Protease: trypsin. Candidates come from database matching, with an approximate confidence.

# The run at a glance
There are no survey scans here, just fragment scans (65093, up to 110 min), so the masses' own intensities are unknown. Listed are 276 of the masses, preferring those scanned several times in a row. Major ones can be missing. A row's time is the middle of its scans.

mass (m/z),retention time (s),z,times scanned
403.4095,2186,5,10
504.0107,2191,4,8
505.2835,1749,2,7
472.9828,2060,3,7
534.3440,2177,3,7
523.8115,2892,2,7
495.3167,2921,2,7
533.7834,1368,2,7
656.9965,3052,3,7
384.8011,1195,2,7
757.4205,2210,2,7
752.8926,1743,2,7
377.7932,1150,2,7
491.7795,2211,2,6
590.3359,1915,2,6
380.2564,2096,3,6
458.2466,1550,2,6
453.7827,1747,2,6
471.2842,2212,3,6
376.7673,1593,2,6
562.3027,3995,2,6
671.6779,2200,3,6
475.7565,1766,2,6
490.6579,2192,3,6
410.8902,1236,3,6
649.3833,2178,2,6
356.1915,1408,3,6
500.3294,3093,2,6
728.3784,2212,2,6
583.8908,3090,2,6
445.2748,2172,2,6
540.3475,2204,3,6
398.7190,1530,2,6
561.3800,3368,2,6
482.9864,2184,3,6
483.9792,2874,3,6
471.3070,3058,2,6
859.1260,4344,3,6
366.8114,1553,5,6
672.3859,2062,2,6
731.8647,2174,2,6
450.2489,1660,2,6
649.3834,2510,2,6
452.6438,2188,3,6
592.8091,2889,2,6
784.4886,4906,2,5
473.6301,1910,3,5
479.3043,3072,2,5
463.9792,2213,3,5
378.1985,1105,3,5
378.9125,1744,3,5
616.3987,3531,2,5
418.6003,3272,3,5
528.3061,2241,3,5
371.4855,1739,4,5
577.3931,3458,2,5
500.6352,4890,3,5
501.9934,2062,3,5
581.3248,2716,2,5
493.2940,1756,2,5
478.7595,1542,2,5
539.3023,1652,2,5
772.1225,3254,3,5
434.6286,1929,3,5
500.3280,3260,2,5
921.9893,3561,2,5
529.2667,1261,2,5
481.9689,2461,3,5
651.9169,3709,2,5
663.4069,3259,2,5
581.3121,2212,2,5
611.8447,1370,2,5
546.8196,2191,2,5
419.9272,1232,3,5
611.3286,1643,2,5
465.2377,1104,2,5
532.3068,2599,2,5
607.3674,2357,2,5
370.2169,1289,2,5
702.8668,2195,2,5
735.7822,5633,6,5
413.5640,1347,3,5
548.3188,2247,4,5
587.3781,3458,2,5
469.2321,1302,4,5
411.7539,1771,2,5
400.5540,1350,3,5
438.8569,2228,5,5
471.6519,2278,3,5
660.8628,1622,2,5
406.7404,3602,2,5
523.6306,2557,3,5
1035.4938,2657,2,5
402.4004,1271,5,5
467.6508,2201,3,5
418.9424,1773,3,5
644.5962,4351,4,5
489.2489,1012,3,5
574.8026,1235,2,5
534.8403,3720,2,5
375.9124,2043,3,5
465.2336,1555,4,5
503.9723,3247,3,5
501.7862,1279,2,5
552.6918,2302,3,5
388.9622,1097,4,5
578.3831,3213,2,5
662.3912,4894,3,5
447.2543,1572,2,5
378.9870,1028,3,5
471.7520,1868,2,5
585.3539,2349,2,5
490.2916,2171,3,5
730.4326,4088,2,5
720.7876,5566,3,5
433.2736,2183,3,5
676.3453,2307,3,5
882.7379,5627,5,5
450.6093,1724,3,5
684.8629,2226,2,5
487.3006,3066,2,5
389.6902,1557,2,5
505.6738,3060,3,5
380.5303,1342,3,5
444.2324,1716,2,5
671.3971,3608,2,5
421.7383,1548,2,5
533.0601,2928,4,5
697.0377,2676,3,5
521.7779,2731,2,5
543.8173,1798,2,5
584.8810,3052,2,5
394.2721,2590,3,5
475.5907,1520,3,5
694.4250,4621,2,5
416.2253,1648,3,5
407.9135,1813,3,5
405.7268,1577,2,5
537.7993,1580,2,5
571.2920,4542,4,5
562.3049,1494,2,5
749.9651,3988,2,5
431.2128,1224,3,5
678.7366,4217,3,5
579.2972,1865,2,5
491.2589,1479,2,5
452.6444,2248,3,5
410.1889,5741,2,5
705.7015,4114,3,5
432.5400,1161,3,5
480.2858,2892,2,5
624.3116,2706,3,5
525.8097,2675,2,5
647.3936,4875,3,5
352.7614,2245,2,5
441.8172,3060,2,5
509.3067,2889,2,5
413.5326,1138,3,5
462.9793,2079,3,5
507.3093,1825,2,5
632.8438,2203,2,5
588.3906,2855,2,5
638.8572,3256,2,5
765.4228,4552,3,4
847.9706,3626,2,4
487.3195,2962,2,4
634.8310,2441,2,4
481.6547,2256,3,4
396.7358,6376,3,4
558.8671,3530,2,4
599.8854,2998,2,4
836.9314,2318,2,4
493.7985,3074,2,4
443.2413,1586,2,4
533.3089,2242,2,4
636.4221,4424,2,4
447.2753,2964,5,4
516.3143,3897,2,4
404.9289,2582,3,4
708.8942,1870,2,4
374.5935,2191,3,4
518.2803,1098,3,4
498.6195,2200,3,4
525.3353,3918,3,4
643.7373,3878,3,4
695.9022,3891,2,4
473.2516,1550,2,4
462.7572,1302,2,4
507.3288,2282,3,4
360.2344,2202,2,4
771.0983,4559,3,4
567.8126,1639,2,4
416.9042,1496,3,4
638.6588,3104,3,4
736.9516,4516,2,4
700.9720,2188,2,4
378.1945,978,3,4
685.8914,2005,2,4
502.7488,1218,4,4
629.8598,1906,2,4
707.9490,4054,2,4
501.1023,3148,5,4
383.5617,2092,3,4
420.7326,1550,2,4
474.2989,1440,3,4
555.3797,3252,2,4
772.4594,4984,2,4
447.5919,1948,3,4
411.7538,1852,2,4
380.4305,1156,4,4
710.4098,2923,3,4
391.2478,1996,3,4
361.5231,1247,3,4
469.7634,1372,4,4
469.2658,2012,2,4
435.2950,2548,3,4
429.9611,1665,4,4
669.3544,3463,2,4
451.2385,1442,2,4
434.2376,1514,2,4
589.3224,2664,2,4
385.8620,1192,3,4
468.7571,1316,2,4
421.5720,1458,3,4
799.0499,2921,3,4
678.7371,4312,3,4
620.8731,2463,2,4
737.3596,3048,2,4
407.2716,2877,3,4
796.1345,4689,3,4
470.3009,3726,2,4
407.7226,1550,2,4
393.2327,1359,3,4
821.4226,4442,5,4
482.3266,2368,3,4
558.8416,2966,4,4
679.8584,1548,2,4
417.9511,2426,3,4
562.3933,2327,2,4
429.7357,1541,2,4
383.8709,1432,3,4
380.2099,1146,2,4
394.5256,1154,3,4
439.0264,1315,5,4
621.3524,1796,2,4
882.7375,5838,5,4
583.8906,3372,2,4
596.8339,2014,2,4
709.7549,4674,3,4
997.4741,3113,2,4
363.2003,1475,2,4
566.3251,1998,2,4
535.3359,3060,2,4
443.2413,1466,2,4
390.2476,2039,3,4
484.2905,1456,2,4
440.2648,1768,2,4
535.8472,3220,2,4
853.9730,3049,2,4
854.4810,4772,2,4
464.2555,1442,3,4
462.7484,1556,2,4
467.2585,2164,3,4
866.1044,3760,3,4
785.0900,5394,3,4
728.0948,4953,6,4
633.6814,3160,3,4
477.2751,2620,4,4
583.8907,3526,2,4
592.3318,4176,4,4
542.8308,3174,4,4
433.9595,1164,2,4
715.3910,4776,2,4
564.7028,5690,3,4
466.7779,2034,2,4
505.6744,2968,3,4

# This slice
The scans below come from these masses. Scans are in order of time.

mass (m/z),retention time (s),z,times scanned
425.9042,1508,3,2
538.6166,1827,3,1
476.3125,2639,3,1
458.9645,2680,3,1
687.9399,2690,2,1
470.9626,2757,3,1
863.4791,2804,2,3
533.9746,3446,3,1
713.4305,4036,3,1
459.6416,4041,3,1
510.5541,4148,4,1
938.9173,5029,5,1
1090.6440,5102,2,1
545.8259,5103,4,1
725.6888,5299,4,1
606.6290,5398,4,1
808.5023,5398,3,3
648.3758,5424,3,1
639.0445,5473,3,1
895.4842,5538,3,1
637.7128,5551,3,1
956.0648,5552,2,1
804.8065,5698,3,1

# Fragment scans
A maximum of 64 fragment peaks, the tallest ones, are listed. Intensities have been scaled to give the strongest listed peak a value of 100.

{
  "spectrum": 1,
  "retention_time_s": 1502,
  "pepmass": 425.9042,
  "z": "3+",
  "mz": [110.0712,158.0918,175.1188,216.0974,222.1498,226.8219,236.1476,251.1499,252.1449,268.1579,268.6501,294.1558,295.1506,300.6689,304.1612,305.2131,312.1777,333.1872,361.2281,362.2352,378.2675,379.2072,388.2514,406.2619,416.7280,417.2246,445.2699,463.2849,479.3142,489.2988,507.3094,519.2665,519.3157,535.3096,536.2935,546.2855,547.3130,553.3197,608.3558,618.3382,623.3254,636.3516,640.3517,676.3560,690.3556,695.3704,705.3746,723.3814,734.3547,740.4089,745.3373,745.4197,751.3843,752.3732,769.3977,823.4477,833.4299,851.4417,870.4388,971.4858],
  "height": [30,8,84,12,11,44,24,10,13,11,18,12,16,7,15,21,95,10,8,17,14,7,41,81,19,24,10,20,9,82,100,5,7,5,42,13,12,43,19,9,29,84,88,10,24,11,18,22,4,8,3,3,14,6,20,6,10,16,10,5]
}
Assigned peaks: 110.0712 H immonium, 158.0918 y1-NH3, 175.1188 y1, 216.0974 int(SQ), 251.1499 int(IH), 268.6501 y4-NH3^2+, 295.1506 y2-NH3, 305.2131 intact tag, 312.1777 y2, 378.2675 a1, 379.2072 int(QIH), 406.2619 b1, 479.3142 a2, 489.2988 b2-H2O, 507.3094 b2, 535.3096 y4-H2O, 536.2935 y4-NH3, 553.3197 y4, 608.3558 a3, 618.3382 b3-H2O, 623.3254 y5-NH3, 636.3516 b3, 640.3517 y5, 705.3746 b4-H2O, 723.3814 b4, 751.3843 y6-H2O, 752.3732 y6-NH3, 769.3977 y6, 823.4477 a5, 833.4299 b5-H2O, 851.4417 b5, 870.4388 y7
First choice: [TMTpro]-TTESQIHR (confident, 99%)

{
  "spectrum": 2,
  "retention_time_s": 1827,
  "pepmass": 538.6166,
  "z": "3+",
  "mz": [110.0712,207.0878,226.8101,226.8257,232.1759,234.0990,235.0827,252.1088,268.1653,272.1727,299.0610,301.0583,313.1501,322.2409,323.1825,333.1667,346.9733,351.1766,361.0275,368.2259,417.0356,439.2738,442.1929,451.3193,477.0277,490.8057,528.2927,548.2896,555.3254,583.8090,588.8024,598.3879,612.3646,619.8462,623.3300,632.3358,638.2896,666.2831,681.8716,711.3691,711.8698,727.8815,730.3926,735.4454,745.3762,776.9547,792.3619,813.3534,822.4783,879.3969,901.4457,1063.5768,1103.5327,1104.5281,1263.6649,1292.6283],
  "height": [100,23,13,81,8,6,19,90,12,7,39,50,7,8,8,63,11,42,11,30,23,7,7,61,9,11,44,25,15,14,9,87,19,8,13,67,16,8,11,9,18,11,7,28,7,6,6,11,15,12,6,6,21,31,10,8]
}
Assigned peaks: 110.0712 H immonium, 234.0990 b2-H2O, 235.0827 b2-NH3, 252.1088 b2, 268.1653 int(VPA), 313.1501 int(PAGS), 323.1825 a3, 333.1667 b3-H2O, 351.1766 b3, 368.2259 y3^2+, 442.1929 int(PAGSE), 451.3193 y1, 548.2896 y7^2+, 583.8090 y8^2+, 598.3879 y2, 623.3300 y9-H2O^2+, 632.3358 y9^2+, 681.8716 y10^2+, 735.4454 y3, 792.3619 b8, 822.4783 y4, 879.3969 b9, 1263.6649 y9
First choice: HNVPAGSESHFK[TMTpro] (confident, 99%)

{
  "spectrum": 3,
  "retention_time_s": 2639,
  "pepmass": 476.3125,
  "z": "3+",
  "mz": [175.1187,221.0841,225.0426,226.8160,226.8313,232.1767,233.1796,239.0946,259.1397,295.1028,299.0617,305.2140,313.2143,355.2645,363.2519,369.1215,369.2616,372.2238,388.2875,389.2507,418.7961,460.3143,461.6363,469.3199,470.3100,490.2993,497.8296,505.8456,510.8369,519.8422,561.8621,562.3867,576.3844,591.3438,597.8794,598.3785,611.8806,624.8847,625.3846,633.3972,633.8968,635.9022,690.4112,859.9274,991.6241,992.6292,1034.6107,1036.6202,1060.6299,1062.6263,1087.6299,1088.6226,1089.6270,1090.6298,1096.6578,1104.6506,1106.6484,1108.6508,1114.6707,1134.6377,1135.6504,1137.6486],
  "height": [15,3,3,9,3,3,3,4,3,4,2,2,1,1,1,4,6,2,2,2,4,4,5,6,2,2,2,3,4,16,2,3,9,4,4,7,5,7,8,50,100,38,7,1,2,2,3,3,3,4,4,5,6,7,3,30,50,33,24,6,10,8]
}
Assigned peaks: 175.1187 y1, 259.1397 y2-NH3, 305.2140 intact tag, 369.2616 b1^2+, 372.2238 y3-NH3, 389.2507 y3, 418.7961 b2^2+, 460.3143 b3-H2O^2+, 469.3199 b3^2+, 470.3100 parent-H2O^3+, 490.2993 y4, 510.8369 b4-H2O^2+, 519.8422 b4^2+, 576.3844 b5^2+, 591.3438 y5, 690.4112 y6
First choice: [TMTpro]-K[TMTpro]VTTLTR (confident, 99%)

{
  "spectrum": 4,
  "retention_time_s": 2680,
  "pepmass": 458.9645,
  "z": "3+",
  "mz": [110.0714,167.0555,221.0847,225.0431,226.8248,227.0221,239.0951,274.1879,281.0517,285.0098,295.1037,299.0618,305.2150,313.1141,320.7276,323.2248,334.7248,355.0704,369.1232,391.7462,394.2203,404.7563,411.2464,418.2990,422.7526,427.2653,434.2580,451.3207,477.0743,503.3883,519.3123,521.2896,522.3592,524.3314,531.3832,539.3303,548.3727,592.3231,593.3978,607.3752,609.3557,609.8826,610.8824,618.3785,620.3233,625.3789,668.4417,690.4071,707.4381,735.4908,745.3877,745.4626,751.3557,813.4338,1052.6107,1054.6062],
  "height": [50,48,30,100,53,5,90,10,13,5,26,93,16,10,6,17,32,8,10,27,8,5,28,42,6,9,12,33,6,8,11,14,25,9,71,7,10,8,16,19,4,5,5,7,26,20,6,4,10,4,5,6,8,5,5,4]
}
Assigned peaks: 110.0714 H immonium, 305.2150 intact tag, 334.7248 b3^2+, 391.7462 b4^2+, 418.2990 b1, 422.7526 y5^2+, 427.2653 b5^2+, 451.3207 y1, 503.3883 a2, 522.3592 y2, 531.3832 b2, 593.3978 y3, 668.4417 b3, 690.4071 y4-NH3, 707.4381 y4
First choice: [TMTpro]-LIHNAAK[TMTpro] (fairly confident, 90%)

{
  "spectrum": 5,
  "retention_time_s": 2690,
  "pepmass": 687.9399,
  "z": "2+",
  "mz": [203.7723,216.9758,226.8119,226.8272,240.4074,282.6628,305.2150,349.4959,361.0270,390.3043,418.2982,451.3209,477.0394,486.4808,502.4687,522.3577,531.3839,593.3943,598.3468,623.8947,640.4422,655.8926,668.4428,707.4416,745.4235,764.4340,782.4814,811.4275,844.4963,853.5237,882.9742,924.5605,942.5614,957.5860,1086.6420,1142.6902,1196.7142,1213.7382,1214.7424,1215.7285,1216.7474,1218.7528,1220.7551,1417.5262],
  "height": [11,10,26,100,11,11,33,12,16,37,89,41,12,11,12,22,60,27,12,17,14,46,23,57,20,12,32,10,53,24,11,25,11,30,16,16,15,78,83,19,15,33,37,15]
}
Same neutral mass as scan 4, at another charge and at about the same time. The peaks in common include scan 4's b1, b2, b3, y1, y2, y3 and y4.
Assigned peaks: 305.2150 intact tag, 390.3043 a1, 418.2982 b1, 451.3209 y1, 522.3577 y2, 531.3839 b2, 593.3943 y3, 640.4422 a3, 668.4428 b3, 707.4416 y4, 782.4814 b4, 844.4963 y5, 853.5237 b5, 924.5605 b6, 957.5860 y6
First choice: [TMTpro]-LIHNAAK[TMTpro] (confident, 99%)

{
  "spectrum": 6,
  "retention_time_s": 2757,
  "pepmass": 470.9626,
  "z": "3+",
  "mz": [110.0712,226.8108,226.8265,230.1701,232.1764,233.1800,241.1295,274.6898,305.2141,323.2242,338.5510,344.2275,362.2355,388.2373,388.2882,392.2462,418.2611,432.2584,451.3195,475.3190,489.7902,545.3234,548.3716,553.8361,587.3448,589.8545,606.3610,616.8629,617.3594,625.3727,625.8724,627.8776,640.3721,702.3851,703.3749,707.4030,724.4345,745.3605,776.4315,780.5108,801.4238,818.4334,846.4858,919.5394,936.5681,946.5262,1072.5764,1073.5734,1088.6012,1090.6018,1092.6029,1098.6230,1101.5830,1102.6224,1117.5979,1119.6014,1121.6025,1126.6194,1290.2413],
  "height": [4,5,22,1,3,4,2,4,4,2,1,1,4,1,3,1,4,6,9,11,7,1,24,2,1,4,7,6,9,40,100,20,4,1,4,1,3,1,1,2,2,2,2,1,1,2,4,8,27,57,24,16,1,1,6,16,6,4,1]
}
Assigned peaks: 274.6898 y2^2+, 305.2141 intact tag, 344.2275 y3-NH3^2+, 362.2355 b1, 432.2584 b5^2+, 451.3195 y1, 475.3190 b2, 548.3716 y2, 606.3610 b3, 707.4030 b4, 846.4858 b5-NH3, 919.5394 y5-NH3, 936.5681 y5
First choice: [TMTpro]-GLMTRPK[TMTpro] (fairly confident, 90%)

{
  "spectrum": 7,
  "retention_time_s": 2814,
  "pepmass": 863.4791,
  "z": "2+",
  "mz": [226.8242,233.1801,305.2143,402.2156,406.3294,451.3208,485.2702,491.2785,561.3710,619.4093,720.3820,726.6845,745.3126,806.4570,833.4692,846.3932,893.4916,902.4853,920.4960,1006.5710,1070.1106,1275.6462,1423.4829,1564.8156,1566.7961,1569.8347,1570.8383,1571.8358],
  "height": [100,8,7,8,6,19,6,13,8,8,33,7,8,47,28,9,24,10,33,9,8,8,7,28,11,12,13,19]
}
Assigned peaks: 305.2143 intact tag, 451.3208 y1, 491.2785 b2, 720.3820 b4, 806.4570 y4, 833.4692 b5, 893.4916 y5, 902.4853 b6-H2O, 920.4960 b6, 1006.5710 y6, 1275.6462 b9
First choice: [TMTpro]-GETQLSPEEK[TMTpro] (confident, 99%)

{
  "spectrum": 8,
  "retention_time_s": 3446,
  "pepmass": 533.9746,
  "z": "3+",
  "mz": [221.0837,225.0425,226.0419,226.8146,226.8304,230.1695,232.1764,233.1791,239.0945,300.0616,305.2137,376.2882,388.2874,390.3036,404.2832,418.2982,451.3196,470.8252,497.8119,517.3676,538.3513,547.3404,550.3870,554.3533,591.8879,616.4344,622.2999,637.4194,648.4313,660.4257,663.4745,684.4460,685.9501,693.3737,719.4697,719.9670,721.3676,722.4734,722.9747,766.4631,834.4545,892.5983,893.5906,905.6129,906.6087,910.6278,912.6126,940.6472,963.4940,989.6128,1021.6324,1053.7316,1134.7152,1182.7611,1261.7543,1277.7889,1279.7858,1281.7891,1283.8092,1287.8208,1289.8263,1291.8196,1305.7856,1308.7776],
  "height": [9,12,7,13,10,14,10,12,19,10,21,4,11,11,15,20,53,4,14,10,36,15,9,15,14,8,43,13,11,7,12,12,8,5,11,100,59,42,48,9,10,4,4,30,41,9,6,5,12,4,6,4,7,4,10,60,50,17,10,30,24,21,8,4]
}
Assigned peaks: 305.2137 intact tag, 451.3196 y1, 538.3513 y2, 622.2999 b3, 637.4194 y3, 693.3737 a4, 721.3676 b4, 766.4631 y4, 834.4545 b5, 963.4940 b6
First choice: [TMTpro]-SDDVIEVSK[TMTpro] (confident, 99%)

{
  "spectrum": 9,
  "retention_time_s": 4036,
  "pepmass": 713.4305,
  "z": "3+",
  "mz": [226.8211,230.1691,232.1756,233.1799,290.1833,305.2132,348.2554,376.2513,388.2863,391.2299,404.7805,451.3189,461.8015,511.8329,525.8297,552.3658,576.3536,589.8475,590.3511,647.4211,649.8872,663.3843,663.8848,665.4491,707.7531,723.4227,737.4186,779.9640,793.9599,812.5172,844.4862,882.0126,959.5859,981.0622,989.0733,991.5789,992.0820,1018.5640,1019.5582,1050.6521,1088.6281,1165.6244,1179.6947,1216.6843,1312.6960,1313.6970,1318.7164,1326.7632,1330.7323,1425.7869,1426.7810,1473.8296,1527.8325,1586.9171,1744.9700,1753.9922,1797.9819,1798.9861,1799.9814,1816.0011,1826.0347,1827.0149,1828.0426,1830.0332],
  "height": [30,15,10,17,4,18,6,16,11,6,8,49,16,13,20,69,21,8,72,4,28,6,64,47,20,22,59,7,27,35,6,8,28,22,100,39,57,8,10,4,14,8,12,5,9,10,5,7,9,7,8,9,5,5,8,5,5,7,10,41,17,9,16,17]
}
Assigned peaks: 305.2132 intact tag, 348.2554 a1, 376.2513 b1, 404.7805 b2^2+, 451.3189 y1, 461.8015 b3^2+, 525.8297 b4^2+, 552.3658 y2, 590.3511 b5^2+, 663.8848 b6^2+, 665.4491 y3, 707.7531 parent-NH3^3+, 737.4186 b7^2+, 793.9599 b8^2+, 812.5172 y4, 844.4862 b9^2+, 882.0126 y9^2+, 959.5859 y5, 1050.6521 b4, 1088.6281 y6, 1179.6947 b5, 1216.6843 y7, 1313.6970 y8-NH3, 1326.7632 b6, 1330.7323 y8, 1473.8296 b7, 1586.9171 b8
First choice: [TMTpro]-AK[TMTpro]NQEFFLTK[TMTpro] (confident, 99%)

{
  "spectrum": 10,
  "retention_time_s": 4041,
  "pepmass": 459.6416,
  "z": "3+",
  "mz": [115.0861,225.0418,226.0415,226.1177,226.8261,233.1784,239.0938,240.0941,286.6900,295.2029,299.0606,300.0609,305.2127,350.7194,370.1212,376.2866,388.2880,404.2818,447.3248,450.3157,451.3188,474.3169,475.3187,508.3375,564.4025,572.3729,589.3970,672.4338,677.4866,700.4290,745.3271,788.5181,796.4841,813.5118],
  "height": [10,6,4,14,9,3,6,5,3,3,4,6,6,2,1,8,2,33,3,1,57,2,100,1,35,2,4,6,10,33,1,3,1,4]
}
Assigned peaks: 226.1177 int(PQ), 305.2127 intact tag, 376.2866 a1, 404.2818 b1, 447.3248 a2, 451.3188 y1, 475.3187 b2, 564.4025 y2, 572.3729 b3, 672.4338 a4, 677.4866 y3, 700.4290 b4, 788.5181 y4-NH3, 796.4841 b5-NH3, 813.5118 b5
First choice: [TMTpro]-VAPQLLK[TMTpro] (confident, 99%)

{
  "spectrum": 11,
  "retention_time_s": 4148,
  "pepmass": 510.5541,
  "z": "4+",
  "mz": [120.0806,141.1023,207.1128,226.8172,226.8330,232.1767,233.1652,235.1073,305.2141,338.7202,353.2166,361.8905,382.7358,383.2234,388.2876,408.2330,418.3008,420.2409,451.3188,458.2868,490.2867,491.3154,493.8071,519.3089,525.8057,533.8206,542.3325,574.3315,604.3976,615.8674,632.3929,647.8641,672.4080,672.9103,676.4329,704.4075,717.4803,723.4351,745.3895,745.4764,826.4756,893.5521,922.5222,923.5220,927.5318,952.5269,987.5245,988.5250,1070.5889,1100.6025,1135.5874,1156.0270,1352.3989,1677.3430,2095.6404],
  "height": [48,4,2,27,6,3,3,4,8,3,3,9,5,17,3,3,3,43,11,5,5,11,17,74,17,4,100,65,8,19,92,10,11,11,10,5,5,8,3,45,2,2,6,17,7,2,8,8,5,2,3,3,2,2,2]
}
Assigned peaks: 120.0806 F immonium, 305.2141 intact tag, 338.7202 y3^2+, 383.2234 y7^3+, 420.2409 b1, 451.3188 y1, 458.2868 y5-CH4SO^2+, 490.2867 y5^2+, 491.3154 a2, 493.8071 y6-CH4SO^2+, 519.3089 b2, 525.8057 y6^2+, 542.3325 y7-CH4SO^2+, 574.3315 y7^2+, 604.3976 a3, 615.8674 y8-CH4SO^2+, 632.3929 b3, 647.8641 y8^2+, 672.4080 y9-CH4SO^2+, 672.9103 y9-CH4SO^2+ M+1, 676.4329 y3, 704.4075 y9^2+, 717.4803 a4, 745.4764 b4
First choice: [TMTpro]-DVILFPAM[Oxidation]RPQK[TMTpro] (confident, 99%)

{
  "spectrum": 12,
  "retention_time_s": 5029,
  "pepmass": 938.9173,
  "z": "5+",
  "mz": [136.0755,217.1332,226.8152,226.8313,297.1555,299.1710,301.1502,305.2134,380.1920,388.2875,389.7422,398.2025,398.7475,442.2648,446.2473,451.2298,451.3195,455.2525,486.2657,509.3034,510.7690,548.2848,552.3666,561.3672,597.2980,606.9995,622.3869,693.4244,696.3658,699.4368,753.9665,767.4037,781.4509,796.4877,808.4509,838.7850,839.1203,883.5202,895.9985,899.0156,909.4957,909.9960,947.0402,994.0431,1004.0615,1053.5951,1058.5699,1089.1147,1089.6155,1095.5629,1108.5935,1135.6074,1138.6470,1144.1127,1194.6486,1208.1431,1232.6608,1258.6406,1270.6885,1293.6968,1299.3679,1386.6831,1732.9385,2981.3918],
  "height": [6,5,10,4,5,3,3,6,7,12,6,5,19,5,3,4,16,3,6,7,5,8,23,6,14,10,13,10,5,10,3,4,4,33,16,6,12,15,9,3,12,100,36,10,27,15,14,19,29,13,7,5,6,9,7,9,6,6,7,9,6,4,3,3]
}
Assigned peaks: 136.0755 Y immonium, 297.1555 int(PAGA), 299.1710 int(AQV), 301.1502 int(TAQ), 305.2134 intact tag, 389.7422 y4-H2O^2+, 398.2025 int(VNPS), 398.7475 y4^2+, 442.2648 y5^2+, 451.3195 y1, 509.3034 b2, 552.3666 y2, 561.3672 int(QK[TMTpro]), 622.3869 b3, 693.4244 b4, 699.4368 y3, 753.9665 y10^2+, 781.4509 int(GYQK[TMTpro]), 796.4877 y4, 808.4509 b5, 883.5202 y5, 909.4957 b6, 909.9960 b11^2+, 947.0402 y14^2+, 994.0431 b13^2+, 1004.0615 y15^2+, 1053.5951 y16^2+, 1089.1147 y17^2+, 1089.6155 y17^2+ M+1, 1095.5629 b8, 1108.5935 b16^2+, 1135.6074 b17-NH3^2+, 1138.6470 y18^2+, 1144.1127 b17^2+, 1208.1431 b18^2+, 1386.6831 b10
First choice: [TMTpro]-GFIADTEGYQK[TMTpro]PAGATAQVAVNPSSDRLQLLSPFTK[TMTpro] (confident, 99%)

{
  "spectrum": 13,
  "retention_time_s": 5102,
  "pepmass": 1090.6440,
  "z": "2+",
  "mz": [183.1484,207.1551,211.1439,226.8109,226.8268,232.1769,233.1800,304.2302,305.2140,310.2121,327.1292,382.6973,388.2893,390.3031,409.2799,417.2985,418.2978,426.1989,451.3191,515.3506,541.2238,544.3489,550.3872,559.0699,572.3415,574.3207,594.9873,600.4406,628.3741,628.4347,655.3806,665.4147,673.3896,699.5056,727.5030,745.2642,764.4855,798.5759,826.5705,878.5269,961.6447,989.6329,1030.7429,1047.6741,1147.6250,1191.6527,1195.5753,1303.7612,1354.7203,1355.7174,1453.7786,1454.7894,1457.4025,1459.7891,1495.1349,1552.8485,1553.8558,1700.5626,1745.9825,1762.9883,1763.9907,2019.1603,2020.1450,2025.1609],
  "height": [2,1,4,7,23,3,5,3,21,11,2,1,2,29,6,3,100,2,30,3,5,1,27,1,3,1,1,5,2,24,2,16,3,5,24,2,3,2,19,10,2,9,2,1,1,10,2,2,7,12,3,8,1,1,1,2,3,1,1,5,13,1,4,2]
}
Assigned peaks: 183.1484 int(PI-CO), 211.1439 int(PI), 305.2140 intact tag, 310.2121 int(PIV), 327.1292 int(PDN), 390.3031 a1, 409.2799 int(PIVV), 418.2978 b1, 426.1989 int(PDNV), 451.3191 y1, 515.3506 b2, 541.2238 int(PDNVD), 550.3872 y2, 572.3415 int(PIVVY), 600.4406 a3, 628.4347 b3, 665.4147 y3, 673.3896 int(PIVVYT), 699.5056 a4, 727.5030 b4, 764.4855 y4, 798.5759 a5, 826.5705 b5, 878.5269 y5, 961.6447 a6, 989.6329 b6, 1191.6527 y8, 1354.7203 y9, 1355.7174 y9 M+1, 1453.7786 y10, 1552.8485 y11, 1553.8558 y11 M+1, 1762.9883 y13
First choice: [TMTpro]-LPIVVYTPDNVDVK[TMTpro] (confident, 99%)

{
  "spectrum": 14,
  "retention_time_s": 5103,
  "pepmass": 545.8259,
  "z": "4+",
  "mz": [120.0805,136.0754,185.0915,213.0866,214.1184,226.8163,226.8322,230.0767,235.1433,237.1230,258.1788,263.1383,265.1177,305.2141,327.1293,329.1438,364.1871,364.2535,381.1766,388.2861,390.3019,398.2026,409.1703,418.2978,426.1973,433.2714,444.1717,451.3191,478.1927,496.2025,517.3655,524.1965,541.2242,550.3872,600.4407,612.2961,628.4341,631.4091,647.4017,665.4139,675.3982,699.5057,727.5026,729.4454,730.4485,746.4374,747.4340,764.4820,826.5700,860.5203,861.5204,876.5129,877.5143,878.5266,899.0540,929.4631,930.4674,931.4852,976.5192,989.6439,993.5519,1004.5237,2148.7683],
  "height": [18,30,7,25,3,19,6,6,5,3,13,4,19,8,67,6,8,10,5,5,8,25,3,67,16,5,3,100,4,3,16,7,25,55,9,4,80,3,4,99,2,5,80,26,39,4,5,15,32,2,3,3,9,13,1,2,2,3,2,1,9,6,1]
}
Same neutral mass as scan 13, in a different charge state and at about the same time. Shared peaks include scan 13's b3, b4, b5, y1, y2, y3, y4 and y5.
Assigned peaks: 136.0754 Y immonium, 185.0915 int(PD-CO), 213.0866 int(PD), 214.1184 int(NV), 230.0767 int(DN), 235.1433 int(VY-CO), 237.1230 int(YT-CO), 263.1383 int(VY), 265.1177 int(YT), 305.2141 intact tag, 327.1293 int(PDN), 329.1438 int(DNV), 364.1871 int(VYT), 390.3019 a1, 418.2978 b1, 426.1973 int(PDNV), 444.1717 int(DNVD), 451.3191 y1, 541.2242 int(PDNVD), 550.3872 y2, 600.4407 a3, 628.4341 b3, 647.4017 y3-H2O, 665.4139 y3, 699.5057 a4, 727.5026 b4, 764.4820 y4, 826.5700 b5, 860.5203 y5-H2O, 878.5266 y5, 976.5192 y6-NH3, 993.5519 y6
First choice: [TMTpro]-LPIVVYTPDNVDVK[TMTpro] (confident, 99%)

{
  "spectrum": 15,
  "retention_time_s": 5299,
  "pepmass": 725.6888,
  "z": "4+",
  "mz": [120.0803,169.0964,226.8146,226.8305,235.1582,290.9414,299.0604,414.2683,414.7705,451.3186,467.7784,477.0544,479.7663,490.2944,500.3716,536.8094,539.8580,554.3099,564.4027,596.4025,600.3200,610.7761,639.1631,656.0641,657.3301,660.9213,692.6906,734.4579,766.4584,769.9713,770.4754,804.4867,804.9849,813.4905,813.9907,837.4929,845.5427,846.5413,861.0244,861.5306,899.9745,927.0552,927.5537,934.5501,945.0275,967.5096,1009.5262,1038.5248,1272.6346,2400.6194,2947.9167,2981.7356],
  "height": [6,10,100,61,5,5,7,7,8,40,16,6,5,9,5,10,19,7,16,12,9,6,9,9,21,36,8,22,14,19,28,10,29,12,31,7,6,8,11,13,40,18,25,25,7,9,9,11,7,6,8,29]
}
Assigned peaks: 120.0803 F immonium, 451.3186 y1, 467.7784 y6^2+, 539.8580 b4^2+, 564.4027 y2, 596.4025 b5^2+, 660.9213 b6^2+, 734.4579 b7^2+, 766.4584 y4, 769.9713 b8^2+, 770.4754 b8^2+ M+1, 804.4867 b9-H2O^2+, 813.4905 b9^2+, 837.4929 y5, 861.0244 b10-H2O^2+, 861.5306 b10-H2O^2+ M+1, 927.0552 b11^2+, 927.5537 b11^2+ M+1, 934.5501 y6
First choice: [TMTpro]-VIK[TMTpro]EIEFASLNIPASDIK[TMTpro] (confident, 99%)

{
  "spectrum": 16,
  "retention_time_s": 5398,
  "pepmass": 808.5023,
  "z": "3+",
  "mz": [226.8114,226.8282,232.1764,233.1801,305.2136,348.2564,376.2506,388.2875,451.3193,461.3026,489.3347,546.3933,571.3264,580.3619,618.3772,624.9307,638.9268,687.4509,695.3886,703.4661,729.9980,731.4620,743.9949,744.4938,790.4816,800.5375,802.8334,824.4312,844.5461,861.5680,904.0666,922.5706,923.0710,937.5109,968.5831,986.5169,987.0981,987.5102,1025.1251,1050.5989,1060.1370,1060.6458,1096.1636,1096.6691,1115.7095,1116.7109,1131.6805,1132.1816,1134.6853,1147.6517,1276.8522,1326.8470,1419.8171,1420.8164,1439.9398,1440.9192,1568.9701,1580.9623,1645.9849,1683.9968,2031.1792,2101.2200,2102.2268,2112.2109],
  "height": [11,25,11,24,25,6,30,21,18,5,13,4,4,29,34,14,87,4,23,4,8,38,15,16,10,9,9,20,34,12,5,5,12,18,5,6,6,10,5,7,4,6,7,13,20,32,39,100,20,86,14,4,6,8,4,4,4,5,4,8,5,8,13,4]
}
Assigned peaks: 305.2136 intact tag, 348.2564 a1, 376.2506 b1, 451.3193 y1, 489.3347 b2, 546.3933 int(LK[TMTpro]), 580.3619 y2, 618.3772 b3, 638.9268 b6^2+, 687.4509 b7^2+, 695.3886 y3, 703.4661 a4, 731.4620 b4, 743.9949 b8^2+, 744.4938 b8^2+ M+1, 790.4816 y8^2+, 800.5375 b9^2+, 802.8334 parent-NH3^3+, 824.4312 y4, 844.5461 b5, 922.5706 b11^2+, 923.0710 b11^2+ M+1, 937.5109 y5, 987.0981 b12^2+, 1050.5989 y6, 1147.6517 y7, 1276.8522 b6
First choice: [TMTpro]-ALELLK[TMTpro]PLLEDEK[TMTpro] (confident, 99%)

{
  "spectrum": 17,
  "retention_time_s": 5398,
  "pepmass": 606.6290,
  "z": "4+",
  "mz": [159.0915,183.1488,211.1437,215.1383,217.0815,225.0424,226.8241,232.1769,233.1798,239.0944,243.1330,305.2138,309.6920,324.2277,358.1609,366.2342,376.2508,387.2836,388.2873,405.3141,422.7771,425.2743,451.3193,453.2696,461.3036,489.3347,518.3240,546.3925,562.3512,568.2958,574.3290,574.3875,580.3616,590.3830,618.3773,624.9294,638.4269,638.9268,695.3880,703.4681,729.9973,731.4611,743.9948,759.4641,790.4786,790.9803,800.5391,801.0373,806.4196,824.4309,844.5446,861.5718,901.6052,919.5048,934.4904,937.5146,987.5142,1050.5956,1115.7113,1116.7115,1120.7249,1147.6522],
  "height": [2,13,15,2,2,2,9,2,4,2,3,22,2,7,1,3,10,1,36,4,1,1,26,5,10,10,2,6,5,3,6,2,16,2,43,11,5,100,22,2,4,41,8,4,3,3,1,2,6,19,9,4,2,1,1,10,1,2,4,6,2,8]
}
Same neutral mass as scan 16, at another charge and at about the same time. Recurring here: scan 16's y1, y2, y3, y4, y5, y6, y7 and y8^2+.
Assigned peaks: 183.1488 int(PL-CO), 211.1437 int(PL), 215.1383 int(LE-CO), 243.1330 int(LE), 305.2138 intact tag, 324.2277 int(PLL), 358.1609 int(LED), 376.2508 b1, 451.3193 y1, 453.2696 int(PLLE), 489.3347 b2, 546.3925 int(LK[TMTpro]), 562.3512 y2-H2O, 568.2958 int(PLLED), 574.3290 y7^2+, 580.3616 y2, 590.3830 a3, 618.3773 b3, 638.9268 b6^2+, 695.3880 y3, 703.4681 a4, 731.4611 b4, 743.9948 b8^2+, 790.4786 y8^2+, 790.9803 y8^2+ M+1, 800.5391 b9^2+, 801.0373 b9^2+ M+1, 806.4196 y4-H2O, 824.4309 y4, 844.5446 b5, 919.5048 y5-H2O, 937.5146 y5, 1050.5956 y6, 1147.6522 y7
First choice: [TMTpro]-ALELLK[TMTpro]PLLEDEK[TMTpro] (confident, 99%)

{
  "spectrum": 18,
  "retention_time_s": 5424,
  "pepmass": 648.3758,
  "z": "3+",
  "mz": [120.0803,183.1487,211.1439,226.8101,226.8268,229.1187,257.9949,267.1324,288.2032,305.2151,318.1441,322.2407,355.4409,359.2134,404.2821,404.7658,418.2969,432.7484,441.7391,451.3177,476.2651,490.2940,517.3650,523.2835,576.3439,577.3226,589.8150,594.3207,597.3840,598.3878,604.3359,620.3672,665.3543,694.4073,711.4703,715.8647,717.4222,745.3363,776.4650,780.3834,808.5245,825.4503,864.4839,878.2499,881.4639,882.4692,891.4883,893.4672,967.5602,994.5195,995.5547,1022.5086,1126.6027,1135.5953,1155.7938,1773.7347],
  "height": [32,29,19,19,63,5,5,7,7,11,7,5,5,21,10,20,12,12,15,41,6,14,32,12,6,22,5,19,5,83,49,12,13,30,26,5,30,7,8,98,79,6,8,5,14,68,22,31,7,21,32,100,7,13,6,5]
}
Assigned peaks: 120.0803 F immonium, 183.1487 int(IP-CO), 211.1439 int(IP), 229.1187 int(DL), 305.2151 intact tag, 404.7658 y4^2+, 451.3177 y1, 523.2835 b1, 594.3207 b2, 598.3878 y2, 665.3543 b3, 711.4703 y3, 780.3834 b4, 808.5245 y4, 893.4672 b5, 994.5195 a6, 1022.5086 b6, 1135.5953 b7
First choice: [TMTpro]-W[Dioxidation]AADLEIPLFK[TMTpro] (fairly confident, 90%)

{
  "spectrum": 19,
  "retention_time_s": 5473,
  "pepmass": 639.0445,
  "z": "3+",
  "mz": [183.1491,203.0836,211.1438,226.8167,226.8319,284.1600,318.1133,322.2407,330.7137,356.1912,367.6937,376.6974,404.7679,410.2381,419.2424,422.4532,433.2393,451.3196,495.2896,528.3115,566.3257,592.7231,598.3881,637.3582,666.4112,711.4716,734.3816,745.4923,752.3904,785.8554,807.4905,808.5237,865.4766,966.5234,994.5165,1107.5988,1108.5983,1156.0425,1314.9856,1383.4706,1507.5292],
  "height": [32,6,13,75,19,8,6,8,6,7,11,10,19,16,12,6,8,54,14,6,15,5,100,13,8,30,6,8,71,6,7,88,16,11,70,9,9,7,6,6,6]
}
Relative to scan 18, the neutral mass is about 27.99 Da lighter. Shared peaks include that scan's y1, y2, y3, y4 and y4^2+. Moved by the same mass: scan 18's b1 to 495.2896, b2 to 566.3257, b3 to 637.3582, b4 to 752.3904, b5 to 865.4766.
Assigned peaks: 183.1491 int(IP-CO), 211.1438 int(IP), 404.7679 y4^2+, 451.3196 y1, 495.2896 b1, 566.3257 b2, 598.3881 y2, 637.3582 b3, 711.4716 y3, 734.3816 b4-H2O, 752.3904 b4, 808.5237 y4, 865.4766 b5, 966.5234 a6, 994.5165 b6, 1107.5988 b7, 1108.5983 b7 M+1
First choice: [TMTpro]-W[Trp->Kynurenin]AADLEIPLFK[TMTpro] (fairly confident, 90%)

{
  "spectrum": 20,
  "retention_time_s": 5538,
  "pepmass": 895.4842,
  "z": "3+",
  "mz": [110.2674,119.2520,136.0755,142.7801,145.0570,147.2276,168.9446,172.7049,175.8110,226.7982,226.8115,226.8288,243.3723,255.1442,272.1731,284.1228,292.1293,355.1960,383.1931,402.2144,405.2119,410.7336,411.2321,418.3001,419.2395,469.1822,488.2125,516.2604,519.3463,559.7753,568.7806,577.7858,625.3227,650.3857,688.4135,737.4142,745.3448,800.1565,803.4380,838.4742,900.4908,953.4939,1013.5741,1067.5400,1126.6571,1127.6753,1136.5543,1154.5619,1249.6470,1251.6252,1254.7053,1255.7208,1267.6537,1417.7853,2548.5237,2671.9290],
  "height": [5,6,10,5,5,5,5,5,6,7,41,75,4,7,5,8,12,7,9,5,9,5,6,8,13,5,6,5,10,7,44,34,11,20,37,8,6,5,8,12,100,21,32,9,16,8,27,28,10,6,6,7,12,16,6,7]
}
Assigned peaks: 136.0755 Y immonium, 255.1442 y2-NH3, 272.1731 y2, 284.1228 int(PDA), 292.1293 int(YQ), 383.1931 int(PDAV), 402.2144 y3-NH3, 405.2119 int(IYQ), 418.3001 b1, 419.2395 y3, 519.3463 b2, 650.3857 b3, 688.4135 y6, 737.4142 b4, 803.4380 y7, 838.4742 b5, 900.4908 y8, 953.4939 b6, 1013.5741 y9, 1067.5400 b7, 1126.6571 y10, 1136.5543 b8-H2O, 1154.5619 b8, 1249.6470 b9-H2O, 1254.7053 y11, 1267.6537 b9, 1417.7853 y12
First choice: [TMTpro]-LTMSTDNSIYQLLPDAVVFPR (confident, 99%)

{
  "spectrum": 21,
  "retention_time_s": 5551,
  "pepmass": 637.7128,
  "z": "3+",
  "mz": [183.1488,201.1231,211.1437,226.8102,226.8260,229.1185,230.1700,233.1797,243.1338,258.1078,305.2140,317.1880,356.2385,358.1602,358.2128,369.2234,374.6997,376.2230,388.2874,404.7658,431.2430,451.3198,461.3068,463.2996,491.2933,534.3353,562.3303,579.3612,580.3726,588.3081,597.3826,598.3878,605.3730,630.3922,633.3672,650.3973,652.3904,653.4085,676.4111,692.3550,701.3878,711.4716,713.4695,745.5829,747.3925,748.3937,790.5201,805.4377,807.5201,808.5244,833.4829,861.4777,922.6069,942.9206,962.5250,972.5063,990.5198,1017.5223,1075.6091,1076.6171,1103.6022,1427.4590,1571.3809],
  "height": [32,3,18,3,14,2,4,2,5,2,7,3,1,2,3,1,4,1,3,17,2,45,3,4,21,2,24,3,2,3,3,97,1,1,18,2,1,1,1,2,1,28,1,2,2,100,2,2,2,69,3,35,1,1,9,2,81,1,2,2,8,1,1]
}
Relative to scan 19, the neutral mass is about 4.00 Da lighter. Shared peaks include scan 19's y1, y2, y3, y4 and y4^2+. Shifted by that mass: scan 19's b1 to 491.2933, b2 to 562.3303, b3 to 633.3672, b4 to 748.3937, b5 to 861.4777.
Assigned peaks: 183.1488 int(IP-CO), 201.1231 int(DL-CO), 211.1437 int(IP), 229.1185 int(DL), 243.1338 int(LE), 258.1078 int(AAD), 305.2140 intact tag, 356.2385 y3^2+, 358.1602 int(DLE), 358.2128 int(PLF), 404.7658 y4^2+, 451.3198 y1, 461.3068 y5^2+, 463.2996 a1, 491.2933 b1, 534.3353 a2, 562.3303 b2, 598.3878 y2, 605.3730 a3, 633.3672 b3, 711.4716 y3, 748.3937 b4, 808.5244 y4, 833.4829 a5, 861.4777 b5, 962.5250 a6, 972.5063 b6-H2O, 990.5198 b6, 1075.6091 a7, 1076.6171 a7 M+1, 1103.6022 b7
First choice: [TMTpro]-WAADLEIPLFK[TMTpro] (confident, 99%)

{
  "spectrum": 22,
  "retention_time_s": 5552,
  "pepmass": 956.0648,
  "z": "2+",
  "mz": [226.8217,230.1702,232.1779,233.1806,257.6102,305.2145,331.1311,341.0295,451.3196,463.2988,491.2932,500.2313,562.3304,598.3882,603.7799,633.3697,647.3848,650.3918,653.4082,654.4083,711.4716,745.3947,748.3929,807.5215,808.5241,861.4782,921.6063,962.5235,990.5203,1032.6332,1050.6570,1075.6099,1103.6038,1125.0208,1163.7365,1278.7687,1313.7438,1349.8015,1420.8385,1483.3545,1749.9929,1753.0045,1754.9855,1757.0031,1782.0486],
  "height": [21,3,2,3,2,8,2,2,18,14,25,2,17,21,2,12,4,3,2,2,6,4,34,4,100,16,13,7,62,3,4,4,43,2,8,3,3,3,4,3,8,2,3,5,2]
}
Same neutral mass as scan 21, in a different charge state and at about the same time. The peaks in common include scan 21's b4, b5, b6, b7, y1, y2, y3 and y4.
Assigned peaks: 305.2145 intact tag, 451.3196 y1, 463.2988 a1, 491.2932 b1, 562.3304 b2, 598.3882 y2, 633.3697 b3, 711.4716 y3, 748.3929 b4, 808.5241 y4, 861.4782 b5, 921.6063 y5, 962.5235 a6, 990.5203 b6, 1032.6332 y6-H2O, 1050.6570 y6, 1075.6099 a7, 1103.6038 b7, 1163.7365 y7, 1278.7687 y8, 1313.7438 b9, 1349.8015 y9, 1420.8385 y10
First choice: [TMTpro]-WAADLEIPLFK[TMTpro] (confident, 99%)

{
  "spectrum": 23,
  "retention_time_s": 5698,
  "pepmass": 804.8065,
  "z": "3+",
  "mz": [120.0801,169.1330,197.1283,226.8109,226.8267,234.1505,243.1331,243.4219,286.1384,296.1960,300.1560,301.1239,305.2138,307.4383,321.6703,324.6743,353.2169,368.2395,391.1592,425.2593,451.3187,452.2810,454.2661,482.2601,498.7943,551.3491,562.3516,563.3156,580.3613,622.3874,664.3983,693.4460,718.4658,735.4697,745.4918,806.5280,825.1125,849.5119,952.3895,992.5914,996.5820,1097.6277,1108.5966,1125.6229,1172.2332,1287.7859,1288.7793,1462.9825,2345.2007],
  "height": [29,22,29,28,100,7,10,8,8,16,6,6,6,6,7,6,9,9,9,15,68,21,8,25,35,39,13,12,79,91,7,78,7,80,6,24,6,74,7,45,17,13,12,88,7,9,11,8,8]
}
Assigned peaks: 120.0801 F immonium, 169.1330 int(PV-CO), 197.1283 int(PV), 243.1331 int(EI), 286.1384 int(VGE), 296.1960 int(PVV), 300.1560 int(GEI), 305.2138 intact tag, 353.2169 int(PVVG), 391.1592 int(NFE), 451.3187 y1, 452.2810 b1, 482.2601 int(PVVGE), 551.3491 b2, 562.3516 y2-H2O, 580.3613 y2, 622.3874 b3, 693.4460 y3, 735.4697 b4, 806.5280 y4, 849.5119 b5, 992.5914 y6, 996.5820 b6, 1097.6277 a7, 1108.5966 b7-NH3, 1125.6229 b7, 1287.7859 y9, 1288.7793 y9 M+1
First choice: [TMTpro]-FVAINFEPVVGEILEK[TMTpro] (confident, 99%)

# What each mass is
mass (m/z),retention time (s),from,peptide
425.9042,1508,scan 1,[TMTpro]-TTESQIHR
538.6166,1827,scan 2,HNVPAGSESHFK[TMTpro]
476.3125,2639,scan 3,[TMTpro]-K[TMTpro]VTTLTR
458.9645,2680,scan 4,[TMTpro]-LIHNAAK[TMTpro]
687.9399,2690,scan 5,[TMTpro]-LIHNAAK[TMTpro]
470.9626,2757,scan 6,[TMTpro]-GLMTRPK[TMTpro]
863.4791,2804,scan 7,[TMTpro]-GETQLSPEEK[TMTpro]
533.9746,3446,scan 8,[TMTpro]-SDDVIEVSK[TMTpro]
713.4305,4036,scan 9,[TMTpro]-AK[TMTpro]NQEFFLTK[TMTpro]
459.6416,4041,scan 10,[TMTpro]-VAPQLLK[TMTpro]
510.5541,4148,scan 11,[TMTpro]-DVILFPAM[Oxidation]RPQK[TMTpro]
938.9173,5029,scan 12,[TMTpro]-GFIADTEGYQK[TMTpro]PAGATAQVAVNPSSDRLQLLSPFTK[TMTpro]
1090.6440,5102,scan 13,[TMTpro]-LPIVVYTPDNVDVK[TMTpro]
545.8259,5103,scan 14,[TMTpro]-LPIVVYTPDNVDVK[TMTpro]
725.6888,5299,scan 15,[TMTpro]-VIK[TMTpro]EIEFASLNIPASDIK[TMTpro]
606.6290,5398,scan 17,[TMTpro]-ALELLK[TMTpro]PLLEDEK[TMTpro]
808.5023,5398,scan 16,[TMTpro]-ALELLK[TMTpro]PLLEDEK[TMTpro]
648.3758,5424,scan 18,[TMTpro]-W[Dioxidation]AADLEIPLFK[TMTpro]
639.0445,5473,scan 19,[TMTpro]-W[Trp->Kynurenin]AADLEIPLFK[TMTpro]
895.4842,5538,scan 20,[TMTpro]-LTMSTDNSIYQLLPDAVVFPR
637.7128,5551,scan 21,[TMTpro]-WAADLEIPLFK[TMTpro]
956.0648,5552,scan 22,[TMTpro]-WAADLEIPLFK[TMTpro]
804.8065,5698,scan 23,[TMTpro]-FVAINFEPVVGEILEK[TMTpro]